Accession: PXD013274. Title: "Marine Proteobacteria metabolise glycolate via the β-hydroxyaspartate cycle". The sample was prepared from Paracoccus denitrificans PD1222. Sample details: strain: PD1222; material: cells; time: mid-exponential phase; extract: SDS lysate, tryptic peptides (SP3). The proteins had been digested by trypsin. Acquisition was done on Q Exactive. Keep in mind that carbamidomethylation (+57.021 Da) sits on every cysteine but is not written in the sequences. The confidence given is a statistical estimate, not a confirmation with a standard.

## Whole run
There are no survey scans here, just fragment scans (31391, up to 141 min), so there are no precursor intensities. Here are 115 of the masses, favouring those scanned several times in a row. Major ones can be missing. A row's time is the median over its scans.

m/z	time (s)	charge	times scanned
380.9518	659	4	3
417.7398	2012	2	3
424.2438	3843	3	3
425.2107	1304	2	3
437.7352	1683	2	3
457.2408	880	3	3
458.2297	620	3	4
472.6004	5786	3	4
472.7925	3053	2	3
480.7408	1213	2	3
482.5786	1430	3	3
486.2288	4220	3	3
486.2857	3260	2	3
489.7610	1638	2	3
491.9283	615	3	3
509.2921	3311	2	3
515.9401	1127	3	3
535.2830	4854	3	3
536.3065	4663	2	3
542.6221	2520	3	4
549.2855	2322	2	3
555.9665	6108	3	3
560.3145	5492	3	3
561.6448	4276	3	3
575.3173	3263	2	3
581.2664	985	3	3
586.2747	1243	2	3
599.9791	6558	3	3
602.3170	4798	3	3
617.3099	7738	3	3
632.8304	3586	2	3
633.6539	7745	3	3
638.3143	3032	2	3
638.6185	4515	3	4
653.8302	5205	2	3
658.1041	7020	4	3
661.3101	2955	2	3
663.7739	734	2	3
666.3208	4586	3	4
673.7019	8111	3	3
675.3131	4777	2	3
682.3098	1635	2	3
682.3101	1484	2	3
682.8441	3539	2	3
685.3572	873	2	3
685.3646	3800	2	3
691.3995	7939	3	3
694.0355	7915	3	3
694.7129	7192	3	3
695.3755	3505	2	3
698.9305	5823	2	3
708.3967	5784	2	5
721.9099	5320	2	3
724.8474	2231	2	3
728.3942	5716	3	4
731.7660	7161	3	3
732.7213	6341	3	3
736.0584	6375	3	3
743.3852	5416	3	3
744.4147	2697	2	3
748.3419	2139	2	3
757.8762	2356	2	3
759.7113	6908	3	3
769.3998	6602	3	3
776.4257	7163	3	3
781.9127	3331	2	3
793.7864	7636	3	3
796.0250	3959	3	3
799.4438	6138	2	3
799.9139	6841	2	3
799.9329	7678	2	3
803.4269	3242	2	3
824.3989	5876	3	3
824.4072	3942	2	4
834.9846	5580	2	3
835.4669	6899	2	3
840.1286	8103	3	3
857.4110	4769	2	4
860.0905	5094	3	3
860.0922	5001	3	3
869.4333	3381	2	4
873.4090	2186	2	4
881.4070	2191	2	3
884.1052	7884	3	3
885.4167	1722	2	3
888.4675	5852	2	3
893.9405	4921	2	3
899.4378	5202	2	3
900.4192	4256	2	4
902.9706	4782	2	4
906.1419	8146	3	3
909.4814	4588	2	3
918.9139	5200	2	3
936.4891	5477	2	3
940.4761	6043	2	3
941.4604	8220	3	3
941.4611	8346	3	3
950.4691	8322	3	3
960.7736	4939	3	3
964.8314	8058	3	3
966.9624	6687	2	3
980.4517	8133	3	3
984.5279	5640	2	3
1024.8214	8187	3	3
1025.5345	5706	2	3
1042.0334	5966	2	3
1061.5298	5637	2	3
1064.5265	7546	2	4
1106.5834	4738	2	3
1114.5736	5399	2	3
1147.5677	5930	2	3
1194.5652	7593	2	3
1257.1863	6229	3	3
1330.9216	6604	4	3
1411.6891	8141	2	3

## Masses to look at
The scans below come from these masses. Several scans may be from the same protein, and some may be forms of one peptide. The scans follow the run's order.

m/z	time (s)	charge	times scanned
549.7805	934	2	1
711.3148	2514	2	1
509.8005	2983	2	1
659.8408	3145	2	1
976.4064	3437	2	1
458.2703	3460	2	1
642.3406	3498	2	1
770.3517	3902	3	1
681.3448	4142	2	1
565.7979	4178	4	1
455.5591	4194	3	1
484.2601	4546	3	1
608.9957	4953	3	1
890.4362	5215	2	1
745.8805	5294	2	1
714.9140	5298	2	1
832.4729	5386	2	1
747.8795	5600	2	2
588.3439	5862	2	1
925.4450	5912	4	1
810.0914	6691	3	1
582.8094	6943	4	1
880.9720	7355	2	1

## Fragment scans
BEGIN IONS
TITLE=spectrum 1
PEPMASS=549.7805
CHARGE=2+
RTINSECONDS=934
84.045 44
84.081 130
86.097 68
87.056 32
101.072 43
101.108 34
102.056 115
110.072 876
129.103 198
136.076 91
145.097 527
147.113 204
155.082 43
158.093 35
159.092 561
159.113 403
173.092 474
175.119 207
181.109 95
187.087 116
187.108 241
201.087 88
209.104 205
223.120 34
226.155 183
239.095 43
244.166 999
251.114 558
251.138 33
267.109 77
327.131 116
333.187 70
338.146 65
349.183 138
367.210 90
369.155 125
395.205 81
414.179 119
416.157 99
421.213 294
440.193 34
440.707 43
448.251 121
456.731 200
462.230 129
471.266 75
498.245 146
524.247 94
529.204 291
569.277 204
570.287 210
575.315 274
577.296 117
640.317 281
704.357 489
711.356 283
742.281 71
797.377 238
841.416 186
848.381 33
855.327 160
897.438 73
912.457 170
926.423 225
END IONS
What each peak is:
ion	m/z
y(1)+ +R	175.119
y(3)+ +AS	333.187
y(4)+ +E	462.230
y(5)+ +I	575.315
y(6)+ +E	704.357
y(7)+ +H	841.416
y(7)++	421.213
y(8)+ +A	912.457
y(8)++	456.731
b(2)+ +SV	187.108
b(4)+ +AH	395.205
b(5)+ +E	524.247
y(1)-NH3+	158.093
a(2)+	159.113
a(4)+	367.210
internal-AHE	338.146
Imm-E-H2O	84.045
Imm-L/I	86.097
Imm-E	102.056
Imm-H	110.072
Suggested sequence: SVAHEIEASR [99%]

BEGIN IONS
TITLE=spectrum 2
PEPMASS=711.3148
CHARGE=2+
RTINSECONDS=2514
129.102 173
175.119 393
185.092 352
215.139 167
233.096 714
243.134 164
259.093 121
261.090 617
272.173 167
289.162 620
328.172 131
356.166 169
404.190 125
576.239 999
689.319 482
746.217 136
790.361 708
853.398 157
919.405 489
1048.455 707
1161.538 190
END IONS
What each peak is:
ion	m/z
y(1)+ +R	175.119
y(2)+ +N	289.162
y(3)+ +D	404.190
y(5)+ +GD	576.239
y(6)+ +L	689.319
y(7)+ +T	790.361
y(8)+ +E	919.405
y(9)+ +E	1048.455
y(10)+ +I	1161.538
b(2)+ +EM	261.090
b(3)-H2O+	356.166
a(2)+	233.096
internal-TL	215.139
internal-IE	243.134
internal-EE	259.093
Suggested sequence: EMIEETLGDDNR [99%]

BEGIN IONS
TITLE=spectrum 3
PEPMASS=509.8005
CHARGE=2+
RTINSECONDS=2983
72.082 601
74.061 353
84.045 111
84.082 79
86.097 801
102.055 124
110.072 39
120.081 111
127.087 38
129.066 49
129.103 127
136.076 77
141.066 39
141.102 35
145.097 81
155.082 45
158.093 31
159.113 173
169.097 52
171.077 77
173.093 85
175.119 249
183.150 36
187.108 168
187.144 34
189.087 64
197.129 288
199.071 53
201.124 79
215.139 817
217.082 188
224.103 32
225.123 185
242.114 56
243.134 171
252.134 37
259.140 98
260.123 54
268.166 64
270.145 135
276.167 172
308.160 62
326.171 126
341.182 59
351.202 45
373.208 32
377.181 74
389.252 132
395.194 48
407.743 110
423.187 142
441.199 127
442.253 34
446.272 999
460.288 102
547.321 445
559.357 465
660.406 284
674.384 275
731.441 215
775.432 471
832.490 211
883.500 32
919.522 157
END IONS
What each peak is:
ion	m/z
y(1)+ +R	175.119
y(2)+ +T	276.167
y(3)+ +L	389.252
y(4)+ +A	460.288
y(5)+ +S	547.321
y(6)+ +L	660.406
y(7)+ +A	731.441
y(8)+ +T	832.490
y(9)+ +S	919.522
b(2)+ +VS	187.108
y(1)-NH3+	158.093
y(2)-NH3+	259.140
y(8)-H2O++	407.743
b(2)-H2O+	169.097
b(3)-H2O+	270.145
b(4)-H2O+	341.182
a(2)+	159.113
internal-STA-H2O	242.114
internal-STA	260.123
internal-STAL	373.208
Imm-V	72.082
Imm-T	74.061
Imm-L/I	86.097
Suggested sequence: VSTALSALTR [99%]

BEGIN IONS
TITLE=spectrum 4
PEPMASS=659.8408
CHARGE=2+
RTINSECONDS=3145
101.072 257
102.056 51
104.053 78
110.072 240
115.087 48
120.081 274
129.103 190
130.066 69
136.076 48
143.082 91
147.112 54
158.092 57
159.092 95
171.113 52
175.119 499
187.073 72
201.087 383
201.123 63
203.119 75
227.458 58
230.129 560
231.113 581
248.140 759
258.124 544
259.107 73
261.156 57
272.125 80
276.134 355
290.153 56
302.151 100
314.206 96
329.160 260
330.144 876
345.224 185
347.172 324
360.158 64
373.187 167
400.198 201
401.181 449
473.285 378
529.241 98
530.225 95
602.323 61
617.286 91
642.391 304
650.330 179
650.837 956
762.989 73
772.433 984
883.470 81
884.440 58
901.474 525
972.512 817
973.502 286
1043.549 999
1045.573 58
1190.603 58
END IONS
What each peak is:
ion	m/z
y(1)+ +R	175.119
y(3)+ +GI	345.224
y(4)+ +Q	473.285
y(5)+ +E	602.323
y(7)+ +LG	772.433
y(8)+ +E	901.474
y(9)+ +A	972.512
y(10)+ +A	1043.549
b(2)+ +QF	276.134
b(3)+ +A	347.172
y(1)-NH3+	158.092
y(8)-H2O+	883.470
y(8)-NH3+	884.440
b(2)-H2O+	258.124
b(2)-NH3+	259.107
b(3)-H2O+	329.160
b(3)-NH3+	330.144
b(4)-H2O+	400.198
b(4)-NH3+	401.181
b(5)-H2O+	529.241
b(5)-NH3+	530.225
a(1)+	101.072
a(2)+	248.140
prec-H2O++	650.837
internal-AA-CO	115.087
internal-AA	143.082
internal-LG	171.113
internal-GE	187.073
internal-AE	201.087
internal-AAE	272.125
Imm-E	102.056
Imm-F	120.081
Suggested sequence: QFAAELGEQGIR [99%]

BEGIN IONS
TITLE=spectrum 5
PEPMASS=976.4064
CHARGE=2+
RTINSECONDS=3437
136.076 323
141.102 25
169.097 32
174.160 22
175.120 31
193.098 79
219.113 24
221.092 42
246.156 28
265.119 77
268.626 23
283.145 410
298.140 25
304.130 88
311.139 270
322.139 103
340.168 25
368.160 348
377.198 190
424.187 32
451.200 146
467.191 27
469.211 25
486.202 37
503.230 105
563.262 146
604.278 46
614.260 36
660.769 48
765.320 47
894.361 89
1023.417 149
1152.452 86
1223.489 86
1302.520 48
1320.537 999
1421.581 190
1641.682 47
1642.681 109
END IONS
What each peak is:
ion	m/z
y(1)+ +R	175.120
y(2)+ +A	246.156
y(3)+ +M	377.198
y(5)+ +AD	563.262
y(7)+ +SD	765.320
y(8)+ +E	894.361
y(9)+ +E	1023.417
y(10)+ +E	1152.452
y(11)+ +A	1223.489
y(12)+ +P	1320.537
y(12)++	660.769
y(13)+ +T	1421.581
y(15)+ +GY	1641.682
b(2)+ +YF	311.139
b(3)+ +G	368.160
y(12)-H2O+	1302.520
b(5)-H2O+	614.260
a(2)+	283.145
a(3)+	340.168
internal-PA-CO	141.102
internal-PA	169.097
internal-GY-CO	193.098
internal-GY	221.092
internal-YT	265.119
internal-PAE	298.140
internal-GYT-H2O	304.130
internal-GYT	322.139
internal-FGYT	469.211
Imm-Y	136.076
Suggested sequence: YFGYTPAEEESDADMAR [99%]

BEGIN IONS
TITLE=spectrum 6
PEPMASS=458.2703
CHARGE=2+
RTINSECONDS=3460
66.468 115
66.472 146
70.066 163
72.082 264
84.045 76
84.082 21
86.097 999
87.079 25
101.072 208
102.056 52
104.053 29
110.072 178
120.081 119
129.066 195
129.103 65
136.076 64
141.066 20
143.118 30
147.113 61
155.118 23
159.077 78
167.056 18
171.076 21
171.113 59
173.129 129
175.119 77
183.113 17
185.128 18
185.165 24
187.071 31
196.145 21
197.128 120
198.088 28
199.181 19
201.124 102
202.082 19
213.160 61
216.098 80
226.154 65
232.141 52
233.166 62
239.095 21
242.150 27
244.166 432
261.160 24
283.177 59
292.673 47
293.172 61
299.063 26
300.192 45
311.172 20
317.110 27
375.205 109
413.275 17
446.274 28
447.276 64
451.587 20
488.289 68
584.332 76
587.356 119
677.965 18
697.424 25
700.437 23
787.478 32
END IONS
What each peak is:
ion	m/z
y(1)+ +K	147.113
y(2)+ +P	244.166
y(3)+ +M	375.205
y(4)+ +L	488.289
y(5)+ +V	587.356
y(6)+ +L	700.437
y(7)+ +S	787.478
b(2)+ +GA	129.066
b(3)+ +S	216.098
y(1)-H2O+	129.103
y(2)-H2O+	226.154
b(3)-H2O+	198.088
b(4)-H2O+	311.172
a(2)+	101.072
internal-AS-H2O	141.066
internal-AS	159.077
internal-SL-CO	173.129
internal-SL-H2O	183.113
internal-LV-CO	185.165
internal-SL	201.124
internal-LV	213.160
internal-SLV	300.192
internal-SLVL	413.275
Imm-P	70.066
Imm-V	72.082
Imm-K-NH3	84.082
Imm-L/I	86.097
Imm-M	104.053
Suggested sequence: GASLVLMPK [99%]

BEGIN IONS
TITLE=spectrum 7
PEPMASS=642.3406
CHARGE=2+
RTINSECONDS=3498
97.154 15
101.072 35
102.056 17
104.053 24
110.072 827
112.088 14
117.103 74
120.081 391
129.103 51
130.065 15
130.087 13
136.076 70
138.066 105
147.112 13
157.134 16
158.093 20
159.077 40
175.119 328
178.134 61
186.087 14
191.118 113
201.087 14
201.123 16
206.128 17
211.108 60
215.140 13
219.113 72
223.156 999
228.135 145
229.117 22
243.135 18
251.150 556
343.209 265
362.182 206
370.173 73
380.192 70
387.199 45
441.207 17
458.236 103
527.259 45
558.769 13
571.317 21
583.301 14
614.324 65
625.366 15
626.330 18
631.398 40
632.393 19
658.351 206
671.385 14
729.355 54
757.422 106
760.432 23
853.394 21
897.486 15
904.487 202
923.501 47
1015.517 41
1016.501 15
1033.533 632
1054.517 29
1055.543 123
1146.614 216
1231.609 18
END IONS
What each peak is:
ion	m/z
y(1)+ +R	175.119
y(3)+ +PD	387.199
y(4)+ +A	458.236
y(5)+ +L	571.317
y(6)+ +S	658.351
y(7)+ +V	757.422
y(8)+ +F	904.487
y(9)+ +E	1033.533
y(10)+ +I	1146.614
b(2)+ +HI	251.150
b(3)+ +E	380.192
b(4)+ +F	527.259
b(5)+ +V	626.330
b(8)+ +SLA	897.486
y(1)-NH3+	158.093
y(3)-NH3+	370.173
y(4)-NH3+	441.207
y(9)-H2O+	1015.517
y(9)-NH3+	1016.501
b(3)-H2O+	362.182
a(2)+	223.156
internal-SL	201.123
internal-IE-CO	215.140
internal-IE	243.135
Imm-E	102.056
Imm-H	110.072
Imm-R-NH3	112.088
Imm-F	120.081
Suggested sequence: HIEFVSLAPDR [99%]

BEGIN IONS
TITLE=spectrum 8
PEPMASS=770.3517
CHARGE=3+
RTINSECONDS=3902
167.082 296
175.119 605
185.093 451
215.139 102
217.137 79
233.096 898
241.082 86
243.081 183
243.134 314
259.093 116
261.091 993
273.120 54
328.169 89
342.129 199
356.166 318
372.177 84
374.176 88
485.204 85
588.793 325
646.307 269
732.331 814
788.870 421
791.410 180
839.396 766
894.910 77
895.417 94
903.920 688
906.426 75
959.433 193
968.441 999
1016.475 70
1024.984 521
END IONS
What each peak is:
ion	m/z
y(1)+ +R	175.119
y(7)+	791.410
y(10)++ +NRD	588.793
y(11)++ +D	646.307
y(13)++ +GD	732.331
y(14)++ +L	788.870
y(15)++ +T	839.396
y(16)++ +E	903.920
y(17)++ +E	968.441
y(18)++ +I	1024.984
b(2)+ +EM	261.091
b(3)+ +I	374.176
y(2)-NH3+	273.120
y(16)-H2O++	894.910
y(17)-H2O++	959.433
y(18)-NH3++	1016.475
b(2)-H2O+	243.081
b(3)-H2O+	356.166
b(4)-H2O+	485.204
a(2)+	233.096
internal-TL	215.139
internal-EE-H2O	241.082
internal-IE	243.134
internal-EE	259.093
internal-IEE	372.177
y(16)-H2O++ M+1	895.417
Suggested sequence: EMIEETLGDDNRDTGVMLDR [99%]

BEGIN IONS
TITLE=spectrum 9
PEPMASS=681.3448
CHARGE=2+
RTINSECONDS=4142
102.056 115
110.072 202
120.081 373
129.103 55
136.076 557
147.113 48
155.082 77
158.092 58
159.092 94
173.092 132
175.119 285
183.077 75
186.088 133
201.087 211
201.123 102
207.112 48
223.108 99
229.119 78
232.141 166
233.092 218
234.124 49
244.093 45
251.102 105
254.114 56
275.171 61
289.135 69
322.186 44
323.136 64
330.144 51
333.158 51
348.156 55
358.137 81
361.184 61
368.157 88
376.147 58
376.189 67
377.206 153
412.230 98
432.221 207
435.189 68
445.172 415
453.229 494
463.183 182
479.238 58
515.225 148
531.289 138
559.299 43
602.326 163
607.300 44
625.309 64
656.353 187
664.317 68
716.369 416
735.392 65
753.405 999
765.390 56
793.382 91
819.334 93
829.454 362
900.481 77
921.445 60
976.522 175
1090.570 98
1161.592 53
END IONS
What each peak is:
ion	m/z
y(1)+ +R	175.119
y(2)+ +G	232.141
y(3)+ +E	361.184
y(4)+ +A	432.221
y(5)+ +V	531.289
y(6)+ +A	602.326
y(7)+ +N	716.369
y(8)+ +L	829.454
y(9)+ +F	976.522
y(10)+ +N	1090.570
y(11)+ +A	1161.592
b(2)+ +EA	201.087
y(1)-NH3+	158.092
b(2)-H2O+	183.077
b(3)-H2O+	254.114
b(4)-H2O+	368.157
b(5)-H2O+	515.225
a(1)+	102.056
a(2)+	173.092
internal-ANF	333.158
Imm-F	120.081
Suggested sequence: EAANFLNAVAEGR [99%]

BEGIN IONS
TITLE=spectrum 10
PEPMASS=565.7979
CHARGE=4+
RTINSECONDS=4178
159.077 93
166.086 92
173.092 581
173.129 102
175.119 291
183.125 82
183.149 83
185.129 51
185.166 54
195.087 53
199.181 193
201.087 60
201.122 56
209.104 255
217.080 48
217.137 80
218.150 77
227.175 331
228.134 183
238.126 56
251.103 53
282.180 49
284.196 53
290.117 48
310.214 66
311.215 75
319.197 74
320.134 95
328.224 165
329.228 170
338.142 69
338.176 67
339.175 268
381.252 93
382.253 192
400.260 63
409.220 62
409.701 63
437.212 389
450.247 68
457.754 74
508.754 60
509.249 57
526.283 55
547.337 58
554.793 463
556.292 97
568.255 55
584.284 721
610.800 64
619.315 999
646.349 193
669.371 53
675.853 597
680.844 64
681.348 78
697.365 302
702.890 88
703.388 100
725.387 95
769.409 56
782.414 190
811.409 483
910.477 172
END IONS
What each peak is:
ion	m/z
y(1)+ +R	175.119
y(8)++	457.754
y(9)++ +H	526.283
y(10)++ +G	554.793
y(11)++ +E	619.315
y(12)++ +I	675.853
y(13)++ +V	725.387
y(14)++ +N	782.414
b(2)+ +HA	209.104
b(3)+ +E	338.142
b(4)+ +V	437.212
b(5)+ +F	584.284
b(6)+ +L	697.365
b(7)+ +N	811.409
b(8)+ +V	910.477
y(11)-NH3++	610.800
b(3)-H2O+	320.134
a(4)+	409.220
a(5)+	556.292
a(6)+	669.371
internal-AE-CO	173.092
internal-GH	195.087
internal-AE	201.087
internal-LN	228.134
Suggested sequence: HAEVFLNVIEGHGFARPNPR [99%]

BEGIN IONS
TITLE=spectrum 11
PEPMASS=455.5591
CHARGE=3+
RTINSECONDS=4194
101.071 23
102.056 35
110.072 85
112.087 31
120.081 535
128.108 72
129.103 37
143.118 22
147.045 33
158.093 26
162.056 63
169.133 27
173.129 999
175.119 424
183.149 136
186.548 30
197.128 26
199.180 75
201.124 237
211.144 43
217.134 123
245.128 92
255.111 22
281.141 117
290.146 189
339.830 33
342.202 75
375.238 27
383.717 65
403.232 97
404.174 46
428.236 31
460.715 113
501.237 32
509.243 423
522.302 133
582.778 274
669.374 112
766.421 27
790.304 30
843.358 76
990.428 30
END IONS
What each peak is:
ion	m/z
y(1)+ +R	175.119
y(2)+ +D	290.146
y(4)++ +DR	281.141
y(6)++ +MD	404.174
y(7)++ +L	460.715
y(8)++ +P	509.243
y(8)+++	339.830
y(9)++ +F	582.778
b(2)+ +SI	201.124
y(1)-NH3+	158.093
y(3)-H2O+	428.236
a(2)+	173.129
internal-PL-CO	183.149
internal-PL	211.144
internal-FP-CO	217.134
internal-FP	245.128
Imm-R-NH3	112.087
Imm-F	120.081
Suggested sequence: SIFPLMDDRDR [99%]

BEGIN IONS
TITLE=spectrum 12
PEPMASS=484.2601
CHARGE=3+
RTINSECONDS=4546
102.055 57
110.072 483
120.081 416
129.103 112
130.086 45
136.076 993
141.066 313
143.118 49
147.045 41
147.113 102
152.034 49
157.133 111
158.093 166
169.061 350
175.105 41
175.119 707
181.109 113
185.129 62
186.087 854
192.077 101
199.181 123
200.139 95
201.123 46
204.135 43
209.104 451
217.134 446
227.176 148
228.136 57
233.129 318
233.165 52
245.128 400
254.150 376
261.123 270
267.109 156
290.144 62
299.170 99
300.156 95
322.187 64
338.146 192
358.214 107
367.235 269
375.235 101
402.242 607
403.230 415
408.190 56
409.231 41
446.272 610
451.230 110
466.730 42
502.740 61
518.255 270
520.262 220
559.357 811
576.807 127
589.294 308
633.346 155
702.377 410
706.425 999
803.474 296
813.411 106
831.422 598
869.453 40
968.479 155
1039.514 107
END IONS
What each peak is:
ion	m/z
y(1)+ +R	175.119
y(2)+ +D	290.144
y(3)+ +L	403.230
y(4)+ +D	518.255
y(5)+ +A	589.294
y(6)+ +L	702.377
y(7)+ +E	831.422
y(8)+ +H	968.479
y(9)+ +A	1039.514
y(9)++	520.262
y(10)++ +L	576.807
y(11)++ +L	633.346
b(2)+ +AN	186.087
b(3)+ +L	299.170
y(7)-H2O+	813.411
b(2)-NH3+	169.061
a(2)+	158.093
internal-LAD	300.156
internal-LAH	322.187
internal-AHE	338.146
internal-LAHE	451.230
Imm-E	102.055
Imm-H	110.072
Suggested sequence: ANLLAHELADLDR [99%]
Likely interfering peptide: YPFLASLR (2+, m/z 483.77): b(2)+ 261.123, y(3)+ 375.235, b(3)+ 408.190, y(4)+ 446.272, y(5)+ 559.357, y(6)+ 706.425, y(7)+ 803.474

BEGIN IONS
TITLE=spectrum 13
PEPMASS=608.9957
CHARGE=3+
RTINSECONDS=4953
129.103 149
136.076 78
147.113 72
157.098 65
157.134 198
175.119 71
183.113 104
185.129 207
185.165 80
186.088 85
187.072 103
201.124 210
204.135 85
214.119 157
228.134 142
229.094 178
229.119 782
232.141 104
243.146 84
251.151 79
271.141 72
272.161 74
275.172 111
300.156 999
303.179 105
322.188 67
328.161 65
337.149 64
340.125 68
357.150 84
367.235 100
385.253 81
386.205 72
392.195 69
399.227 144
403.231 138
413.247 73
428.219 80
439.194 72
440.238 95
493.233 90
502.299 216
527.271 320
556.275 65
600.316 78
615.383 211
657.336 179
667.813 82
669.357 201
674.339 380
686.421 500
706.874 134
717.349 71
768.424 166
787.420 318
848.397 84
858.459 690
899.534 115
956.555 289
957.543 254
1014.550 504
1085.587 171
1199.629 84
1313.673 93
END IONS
What each peak is:
ion	m/z
y(1)+ +R	175.119
y(2)+ +G	232.141
y(3)+ +A	303.179
y(4)+ +H	440.238
y(5)+ +S	527.271
y(6)+ +F	674.339
y(7)+ +L	787.420
y(8)+ +A	858.459
y(10)+ +GV	1014.550
y(11)+ +A	1085.587
y(12)+ +N	1199.629
y(12)++	600.316
y(13)+ +N	1313.673
y(13)++	657.336
y(14)++ +V	706.874
b(2)+ +ID	229.119
b(3)+ +A	300.156
a(2)+	201.124
a(3)+	272.161
internal-GV-CO	129.103
internal-GV	157.098
internal-AL-CO	157.134
internal-AL	185.129
internal-NA	186.088
internal-DA	187.072
internal-VN	214.119
internal-AGV	228.134
internal-NN	229.094
internal-VNN	328.161
internal-NNAG	357.150
internal-DALV	399.227
Suggested sequence: IDALVNNAGVALFSHAGR [99%]

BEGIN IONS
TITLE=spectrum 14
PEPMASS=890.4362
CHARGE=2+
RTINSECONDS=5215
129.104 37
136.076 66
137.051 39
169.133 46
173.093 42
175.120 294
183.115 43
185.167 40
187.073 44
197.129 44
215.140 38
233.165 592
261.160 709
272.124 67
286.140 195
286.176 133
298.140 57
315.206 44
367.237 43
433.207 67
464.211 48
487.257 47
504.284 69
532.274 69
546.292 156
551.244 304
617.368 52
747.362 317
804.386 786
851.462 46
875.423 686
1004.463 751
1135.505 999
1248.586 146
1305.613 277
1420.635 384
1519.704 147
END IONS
What each peak is:
ion	m/z
y(1)+ +R	175.120
y(4)+ +SSD	464.211
y(5)+ +S	551.244
y(7)+ +PV	747.362
y(8)+ +G	804.386
y(9)+ +A	875.423
y(10)+ +E	1004.463
y(11)+ +M	1135.505
y(12)+ +L	1248.586
y(13)+ +G	1305.613
y(14)+ +D	1420.635
y(15)+ +V	1519.704
b(2)+ +LF	261.160
b(5)+ +VDG	532.274
a(2)+	233.165
a(5)+	504.284
internal-PV-CO	169.133
internal-PV	197.129
internal-VDG	272.124
internal-DGL	286.140
Suggested sequence: LFVDGLMEAGPVSSSDR [99%]

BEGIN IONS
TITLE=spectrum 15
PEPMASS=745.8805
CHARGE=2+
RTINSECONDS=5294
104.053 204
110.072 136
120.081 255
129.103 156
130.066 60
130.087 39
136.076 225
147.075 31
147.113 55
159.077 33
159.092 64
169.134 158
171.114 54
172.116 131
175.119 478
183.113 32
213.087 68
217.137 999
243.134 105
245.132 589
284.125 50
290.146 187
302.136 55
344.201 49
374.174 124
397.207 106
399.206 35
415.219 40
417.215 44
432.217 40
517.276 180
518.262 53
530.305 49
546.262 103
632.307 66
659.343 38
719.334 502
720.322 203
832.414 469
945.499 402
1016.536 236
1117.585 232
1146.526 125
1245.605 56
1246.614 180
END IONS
What each peak is:
ion	m/z
y(1)+ +R	175.119
y(2)+ +D	290.146
y(4)+ +LN	517.276
y(6)+ +SD	719.334
y(7)+ +L	832.414
y(8)+ +L	945.499
y(9)+ +A	1016.536
y(10)+ +T	1117.585
b(2)+ +ML	245.132
b(3)+ +E	374.174
b(5)+ +TA	546.262
b(6)+ +L	659.343
a(2)+	217.137
a(5)+	518.262
internal-LE	243.134
internal-ETA-H2O	284.125
internal-ETA	302.136
internal-LETA	415.219
Imm-M	104.053
Suggested sequence: MLETALLSDLNDR [99%]

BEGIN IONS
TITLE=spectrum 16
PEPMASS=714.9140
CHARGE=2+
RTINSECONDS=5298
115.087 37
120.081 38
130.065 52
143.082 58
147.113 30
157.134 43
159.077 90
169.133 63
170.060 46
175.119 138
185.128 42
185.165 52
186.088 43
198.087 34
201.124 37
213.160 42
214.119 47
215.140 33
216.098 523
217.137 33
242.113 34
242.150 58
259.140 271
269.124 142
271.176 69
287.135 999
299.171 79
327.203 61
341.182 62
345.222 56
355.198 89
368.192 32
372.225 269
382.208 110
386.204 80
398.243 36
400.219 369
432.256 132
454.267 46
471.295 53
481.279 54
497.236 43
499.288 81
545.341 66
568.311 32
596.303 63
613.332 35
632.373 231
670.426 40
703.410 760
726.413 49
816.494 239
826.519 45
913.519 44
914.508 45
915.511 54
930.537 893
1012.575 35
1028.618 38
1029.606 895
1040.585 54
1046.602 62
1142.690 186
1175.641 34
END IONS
What each peak is:
ion	m/z
y(1)+ +R	175.119
y(3)+ +GL	345.222
y(4)+ +S	432.256
y(5)+ +I	545.341
y(6)+ +S	632.373
y(7)+ +A	703.410
y(8)+ +I	816.494
y(9)+ +N	930.537
y(10)+ +V	1029.606
y(11)+ +I	1142.690
b(2)+ +TG	159.077
b(3)+ +G	216.098
b(4)+ +A	287.135
b(5)+ +I	400.219
b(6)+ +V	499.288
b(7)+ +N	613.332
b(8)+ +I	726.413
y(2)-NH3+	271.176
y(9)-NH3+	913.519
y(10)-NH3+	1012.575
b(3)-H2O+	198.087
b(4)-H2O+	269.124
b(5)-H2O+	382.208
b(6)-H2O+	481.279
b(7)-NH3+	596.303
a(4)+	259.140
a(5)+	372.225
a(6)+	471.295
internal-AI-CO	157.134
internal-AI	185.128
internal-IV-CO	185.165
internal-GGA	186.088
internal-SI	201.124
internal-IV	213.160
internal-VN	214.119
internal-GAI	242.150
internal-NIA	299.171
internal-IVN	327.203
internal-NIAS	386.204
internal-AIVN	398.243
Suggested sequence: TGGAIVNIASISGLR [99%]

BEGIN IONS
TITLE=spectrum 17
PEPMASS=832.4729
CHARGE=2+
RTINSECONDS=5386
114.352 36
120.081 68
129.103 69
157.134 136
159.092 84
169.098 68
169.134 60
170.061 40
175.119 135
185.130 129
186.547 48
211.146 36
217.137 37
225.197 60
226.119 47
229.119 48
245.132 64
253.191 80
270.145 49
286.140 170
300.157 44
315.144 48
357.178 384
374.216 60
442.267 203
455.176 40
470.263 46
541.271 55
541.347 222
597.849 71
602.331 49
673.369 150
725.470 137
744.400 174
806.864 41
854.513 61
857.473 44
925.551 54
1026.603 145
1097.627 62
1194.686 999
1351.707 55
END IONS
What each peak is:
ion	m/z
y(1)+ +R	175.119
y(5)+	541.347
y(7)+ +AL	725.470
y(8)+ +E	854.513
y(9)+ +A	925.551
y(10)+ +T	1026.603
y(11)+ +A	1097.627
y(12)+ +P	1194.686
y(12)++	597.849
b(2)+ +AL	185.130
b(3)+ +D	300.157
b(4)+ +G	357.178
b(5)+ +L	470.263
a(2)+	157.134
a(5)+	442.267
internal-PA	169.098
internal-LP	211.146
internal-LD	229.119
internal-PAT	270.145
internal-LDG	286.140
Suggested sequence: ALDGLPATAEALPVVAR [99%]

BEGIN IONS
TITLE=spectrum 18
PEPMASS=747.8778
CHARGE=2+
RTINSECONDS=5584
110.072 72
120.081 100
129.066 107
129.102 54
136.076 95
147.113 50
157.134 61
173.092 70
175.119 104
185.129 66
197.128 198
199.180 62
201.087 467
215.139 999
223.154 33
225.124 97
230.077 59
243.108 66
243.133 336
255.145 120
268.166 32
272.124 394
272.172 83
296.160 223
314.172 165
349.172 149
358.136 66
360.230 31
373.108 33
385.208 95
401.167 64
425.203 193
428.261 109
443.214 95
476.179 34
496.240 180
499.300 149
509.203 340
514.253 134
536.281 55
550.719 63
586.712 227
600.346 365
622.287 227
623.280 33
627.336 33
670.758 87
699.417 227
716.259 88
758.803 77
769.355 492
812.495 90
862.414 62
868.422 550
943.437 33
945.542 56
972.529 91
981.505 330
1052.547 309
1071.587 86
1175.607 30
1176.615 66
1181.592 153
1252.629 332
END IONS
What each peak is:
ion	m/z
y(1)+ +K	147.113
y(3)+ +SD	349.172
y(4)+ +C	509.203
y(5)+ +L	622.287
y(6)+ +F	769.355
y(7)+ +V	868.422
y(8)+ +I	981.505
y(9)+ +A	1052.547
y(10)+ +E	1181.592
y(11)+ +A	1252.629
b(2)+ +EI	243.133
b(3)+ +A	314.172
b(4)+ +E	443.214
b(5)+ +A	514.253
b(6)+ +I	627.336
y(1)-H2O+	129.102
b(2)-H2O+	225.124
b(3)-H2O+	296.160
b(4)-H2O+	425.203
b(5)-H2O+	496.240
a(2)+	215.139
internal-IA-CO	157.134
internal-AE-CO	173.092
internal-IA	185.129
internal-AE	201.087
internal-AEA	272.124
internal-IVF	360.230
internal-IAEA	385.208
internal-LCSD	476.179
Imm-F	120.081
Suggested sequence: EIAEAIVFLCSDK [99%]

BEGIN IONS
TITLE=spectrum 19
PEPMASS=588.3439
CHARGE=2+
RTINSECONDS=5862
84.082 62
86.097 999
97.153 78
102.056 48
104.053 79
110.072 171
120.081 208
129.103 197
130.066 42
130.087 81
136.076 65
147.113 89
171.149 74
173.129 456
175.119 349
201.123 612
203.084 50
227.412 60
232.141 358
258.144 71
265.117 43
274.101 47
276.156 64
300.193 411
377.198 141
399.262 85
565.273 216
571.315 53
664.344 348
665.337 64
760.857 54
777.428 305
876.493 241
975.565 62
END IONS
What each peak is:
ion	m/z
y(1)+ +R	175.119
y(2)+ +G	232.141
y(5)+ +FAD	565.273
y(6)+ +V	664.344
y(7)+ +L	777.428
y(8)+ +V	876.493
y(9)+ +V	975.565
b(2)+ +SL	201.123
b(3)+ +V	300.193
b(4)+ +V	399.262
a(2)+	173.129
Imm-L/I	86.097
Imm-F	120.081
Suggested sequence: SLVVLVFADGR [99%]

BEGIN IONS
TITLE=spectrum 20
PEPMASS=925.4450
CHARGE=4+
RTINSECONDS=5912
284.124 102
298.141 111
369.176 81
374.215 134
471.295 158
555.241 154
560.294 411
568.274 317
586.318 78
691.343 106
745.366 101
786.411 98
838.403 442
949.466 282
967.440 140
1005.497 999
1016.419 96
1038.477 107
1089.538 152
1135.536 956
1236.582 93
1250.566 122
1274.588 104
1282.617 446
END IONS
What each peak is:
ion	m/z
y(3)+ +QAR	374.215
y(4)+ +W	560.294
y(5)+ +M	691.343
y(6)+ +F	838.403
y(7)+ +E	967.440
y(8)+ +A	1038.477
y(9)+ +P	1135.536
y(9)++	568.274
y(10)+ +D	1250.566
b(10)+	1016.419
b(19)++	1005.497
b(21)++ +PA	1089.538
b(25)++	1282.617
internal-ADP	284.124
internal-PAE	298.141
internal-PAAE	369.176
internal-PAAEAD	555.241
Suggested sequence: SESDASARPDRPANELTVLPAAEADPAEFMWQAR [90%]

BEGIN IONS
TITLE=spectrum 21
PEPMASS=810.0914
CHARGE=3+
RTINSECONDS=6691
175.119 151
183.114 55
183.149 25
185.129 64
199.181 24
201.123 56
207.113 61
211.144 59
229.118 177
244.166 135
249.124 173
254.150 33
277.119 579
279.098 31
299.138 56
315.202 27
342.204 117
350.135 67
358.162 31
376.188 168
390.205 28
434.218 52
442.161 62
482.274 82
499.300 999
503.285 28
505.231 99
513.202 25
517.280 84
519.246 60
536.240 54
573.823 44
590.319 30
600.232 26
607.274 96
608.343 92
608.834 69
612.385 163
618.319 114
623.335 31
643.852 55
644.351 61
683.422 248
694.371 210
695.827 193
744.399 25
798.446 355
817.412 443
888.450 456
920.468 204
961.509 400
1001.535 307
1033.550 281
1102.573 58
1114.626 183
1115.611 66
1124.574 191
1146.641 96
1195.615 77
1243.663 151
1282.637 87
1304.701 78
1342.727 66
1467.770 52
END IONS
What each peak is:
ion	m/z
y(1)+ +R	175.119
y(4)+ +PLN	499.300
y(5)+ +I	612.385
y(6)+ +A	683.422
y(7)+ +D	798.446
y(8)+ +Y	961.509
y(9)+ +Y	1124.574
y(10)+ +A	1195.615
y(11)+ +S	1282.637
b(2)+ +LA	185.129
b(6)+	623.335
b(7)+ +A	694.371
b(9)+ +PE	920.468
b(10)+ +I	1033.550
b(10)++	517.280
b(11)+ +I	1146.641
b(11)++	573.823
b(13)+ +SA	1304.701
b(14)+ +Y	1467.770
y(4)-NH3+	482.274
b(13)-H2O++	643.852
internal-IS-H2O	183.114
internal-IP-CO	183.149
internal-IS	201.123
internal-IP	211.144
internal-YD	279.098
internal-YDA	350.135
internal-YYD	442.161
internal-AYYD	513.202
b(13)-H2O++ M+1	644.351
Suggested sequence: LAMAVHAPEIISAYYDAIPLNR [99%]
Likely interfering peptide: FEVELIAPIAMEEK (2+, m/z 809.92): b(2)+ 277.119, b(3)+ 376.188, b(4)+ 505.231, y(4)+ 536.240, y(5)+ 607.274, b(5)+ 618.319, y(7)+ 817.412, y(8)+ 888.450, y(9)+ 1001.535, y(10)+ 1114.626, y(11)+ 1243.663, y(12)+ 1342.727

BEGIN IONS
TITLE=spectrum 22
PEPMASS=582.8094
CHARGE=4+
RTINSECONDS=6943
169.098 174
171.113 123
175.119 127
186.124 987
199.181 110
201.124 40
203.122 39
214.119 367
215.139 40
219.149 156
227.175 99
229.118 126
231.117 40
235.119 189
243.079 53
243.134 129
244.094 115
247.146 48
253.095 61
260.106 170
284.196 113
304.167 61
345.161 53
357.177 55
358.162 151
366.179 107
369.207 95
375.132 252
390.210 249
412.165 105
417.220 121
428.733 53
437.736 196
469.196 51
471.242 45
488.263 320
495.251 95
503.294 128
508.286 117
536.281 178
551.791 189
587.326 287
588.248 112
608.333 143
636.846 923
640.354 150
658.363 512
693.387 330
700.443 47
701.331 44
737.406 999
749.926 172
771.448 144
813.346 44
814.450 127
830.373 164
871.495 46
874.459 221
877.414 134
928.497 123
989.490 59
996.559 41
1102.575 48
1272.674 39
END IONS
What each peak is:
ion	m/z
y(1)+ +R	175.119
y(4)+ +SAG	390.210
y(5)+ +I	503.294
y(6)+ +H	640.354
y(7)+ +P	737.406
y(7)++	369.207
y(8)+ +H	874.459
y(8)++	437.736
y(9)+ +D	989.490
y(9)++	495.251
y(10)+ +L	1102.575
y(10)++	551.791
y(11)++ +L	608.333
y(12)+ +G	1272.674
y(12)++	636.846
y(13)++ +L	693.387
y(14)++ +L	749.926
y(15)++ +E	814.450
y(17)++ +DL	928.497
b(2)+ +NV	214.119
b(3)+ +M	345.161
b(5)+ +QD	588.248
b(6)+ +L	701.331
b(7)+ +E	830.373
y(8)-H2O++	428.733
b(7)-NH3+	813.346
a(2)+	186.124
internal-LG	171.113
internal-LL-CO	199.181
internal-IS	201.124
internal-VM-CO	203.122
internal-LE-CO	215.139
internal-LL	227.175
internal-DL	229.118
internal-VM	231.117
internal-HP	235.119
internal-LE	243.134
internal-QD	244.094
internal-DH	253.095
internal-MQ	260.106
internal-LLG	284.196
internal-QDL	357.177
internal-DLE	358.162
internal-LDH	366.179
internal-MQD	375.132
internal-DLEL	471.242
Suggested sequence: NVMQDLELLGLLDHPHISAGR [99%]
Likely interfering peptide: VFGVMVEDVIAVAQNR (3+, m/z 582.98): b(2)+ 247.146, b(3)+ 304.167, y(3)+ 417.220, y(5)+ 587.326, y(6)+ 658.363, y(7)+ 771.448, b(8)+ 877.414

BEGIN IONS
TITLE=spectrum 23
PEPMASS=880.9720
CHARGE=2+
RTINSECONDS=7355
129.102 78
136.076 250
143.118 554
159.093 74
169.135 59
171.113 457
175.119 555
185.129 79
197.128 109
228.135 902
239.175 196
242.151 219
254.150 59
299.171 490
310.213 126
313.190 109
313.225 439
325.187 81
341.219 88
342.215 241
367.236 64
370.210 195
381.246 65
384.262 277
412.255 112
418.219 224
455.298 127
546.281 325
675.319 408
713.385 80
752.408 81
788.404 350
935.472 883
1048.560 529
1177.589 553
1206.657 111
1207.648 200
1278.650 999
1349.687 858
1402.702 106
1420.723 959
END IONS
What each peak is:
ion	m/z
y(1)+ +R	175.119
y(3)+ +GW	418.219
y(4)+ +Q	546.281
y(5)+ +E	675.319
y(6)+ +L	788.404
y(7)+ +F	935.472
y(8)+ +I	1048.560
y(10)+ +TE	1278.650
y(11)+ +A	1349.687
y(12)+ +A	1420.723
b(2)+ +GI	171.113
b(3)+ +G	228.135
b(4)+ +L	341.219
b(5)+ +A	412.255
b(8)+ +ATE	713.385
y(12)-H2O+	1402.702
a(2)+	143.118
a(4)+	313.225
a(5)+	384.262
internal-LA	185.129
internal-GLA	242.151
internal-GLAA	313.190
Imm-W	159.093
Suggested sequence: GIGLAATEIFLEQGWR [99%]

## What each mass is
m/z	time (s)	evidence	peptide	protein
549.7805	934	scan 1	SVAHEIEASR	hrcA
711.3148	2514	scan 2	EMIEETLGDDNR	hrcA
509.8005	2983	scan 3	VSTALSALTR	hrcA
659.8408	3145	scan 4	QFAAELGEQGIR	Short-chain dehydrogenase/reductase SDR (A1BBI9)
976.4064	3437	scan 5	YFGYTPAEEESDADMAR	Luciferase family protein (A1AYU6)
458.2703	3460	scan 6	GASLVLMPK	hrcA
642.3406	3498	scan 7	HIEFVSLAPDR	hrcA
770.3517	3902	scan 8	EMIEETLGDDNRDTGVMLDR	hrcA
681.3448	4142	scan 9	EAANFLNAVAEGR	hrcA
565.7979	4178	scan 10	HAEVFLNVIEGHGFARPNPR	Luciferase family protein (A1AYU6)
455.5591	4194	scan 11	SIFPLMDDRDR	Luciferase family protein (A1AYU6)
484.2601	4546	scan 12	ANLLAHELADLDR	hrcA
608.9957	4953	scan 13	IDALVNNAGVALFSHAGR	Short-chain dehydrogenase/reductase SDR (A1BBI9)
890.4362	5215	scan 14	LFVDGLMEAGPVSSSDR	hrcA
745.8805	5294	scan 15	MLETALLSDLNDR	hrcA
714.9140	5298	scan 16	TGGAIVNIASISGLR	Short-chain dehydrogenase/reductase SDR (A1BBI9)
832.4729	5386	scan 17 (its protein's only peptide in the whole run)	ALDGLPATAEALPVVAR	FMN-dependent alpha-hydroxy acid dehydrogenase (A1BB43) (rests on one peptide)
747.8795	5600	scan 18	EIAEAIVFLCSDK	Short-chain dehydrogenase/reductase SDR (A1BBI9)
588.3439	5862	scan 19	SLVVLVFADGR	hrcA
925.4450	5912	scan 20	SESDASARPDRPANELTVLPAAEADPAEFMWQAR	-
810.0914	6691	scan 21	LAMAVHAPEIISAYYDAIPLNR	Short-chain dehydrogenase/reductase SDR (A1BBI9)
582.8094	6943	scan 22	NVMQDLELLGLLDHPHISAGR	hrcA
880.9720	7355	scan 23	GIGLAATEIFLEQGWR	Short-chain dehydrogenase/reductase SDR (A1BBI9)

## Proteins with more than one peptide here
- Scans 1, 2, 3, 6, 7, 8, 9, 12, 14, 15, 19 and 22: 12 peptides of Heat-inducible transcription repressor HrcA (hrcA, A1AXY2). These scans cover residues 1-13, 52-72, 81-136, 143-164, 183-195, 203-212 and 245-257 of its 351 residues.
- Scans 4, 13, 16, 18, 21 and 23: 6 peptides of Short-chain dehydrogenase/reductase SDR (Pden_4822, A1BBI9). These scans cover residues 12-27, 75-92, 123-137, 158-169, 182-203 and 209-221 of its 253 residues.
- Scans 5, 10 and 11: 3 peptides of Luciferase family protein (Pden_0326, A1AYU6). These scans cover residues 128-144, 146-165 and 253-263 of its 344 residues.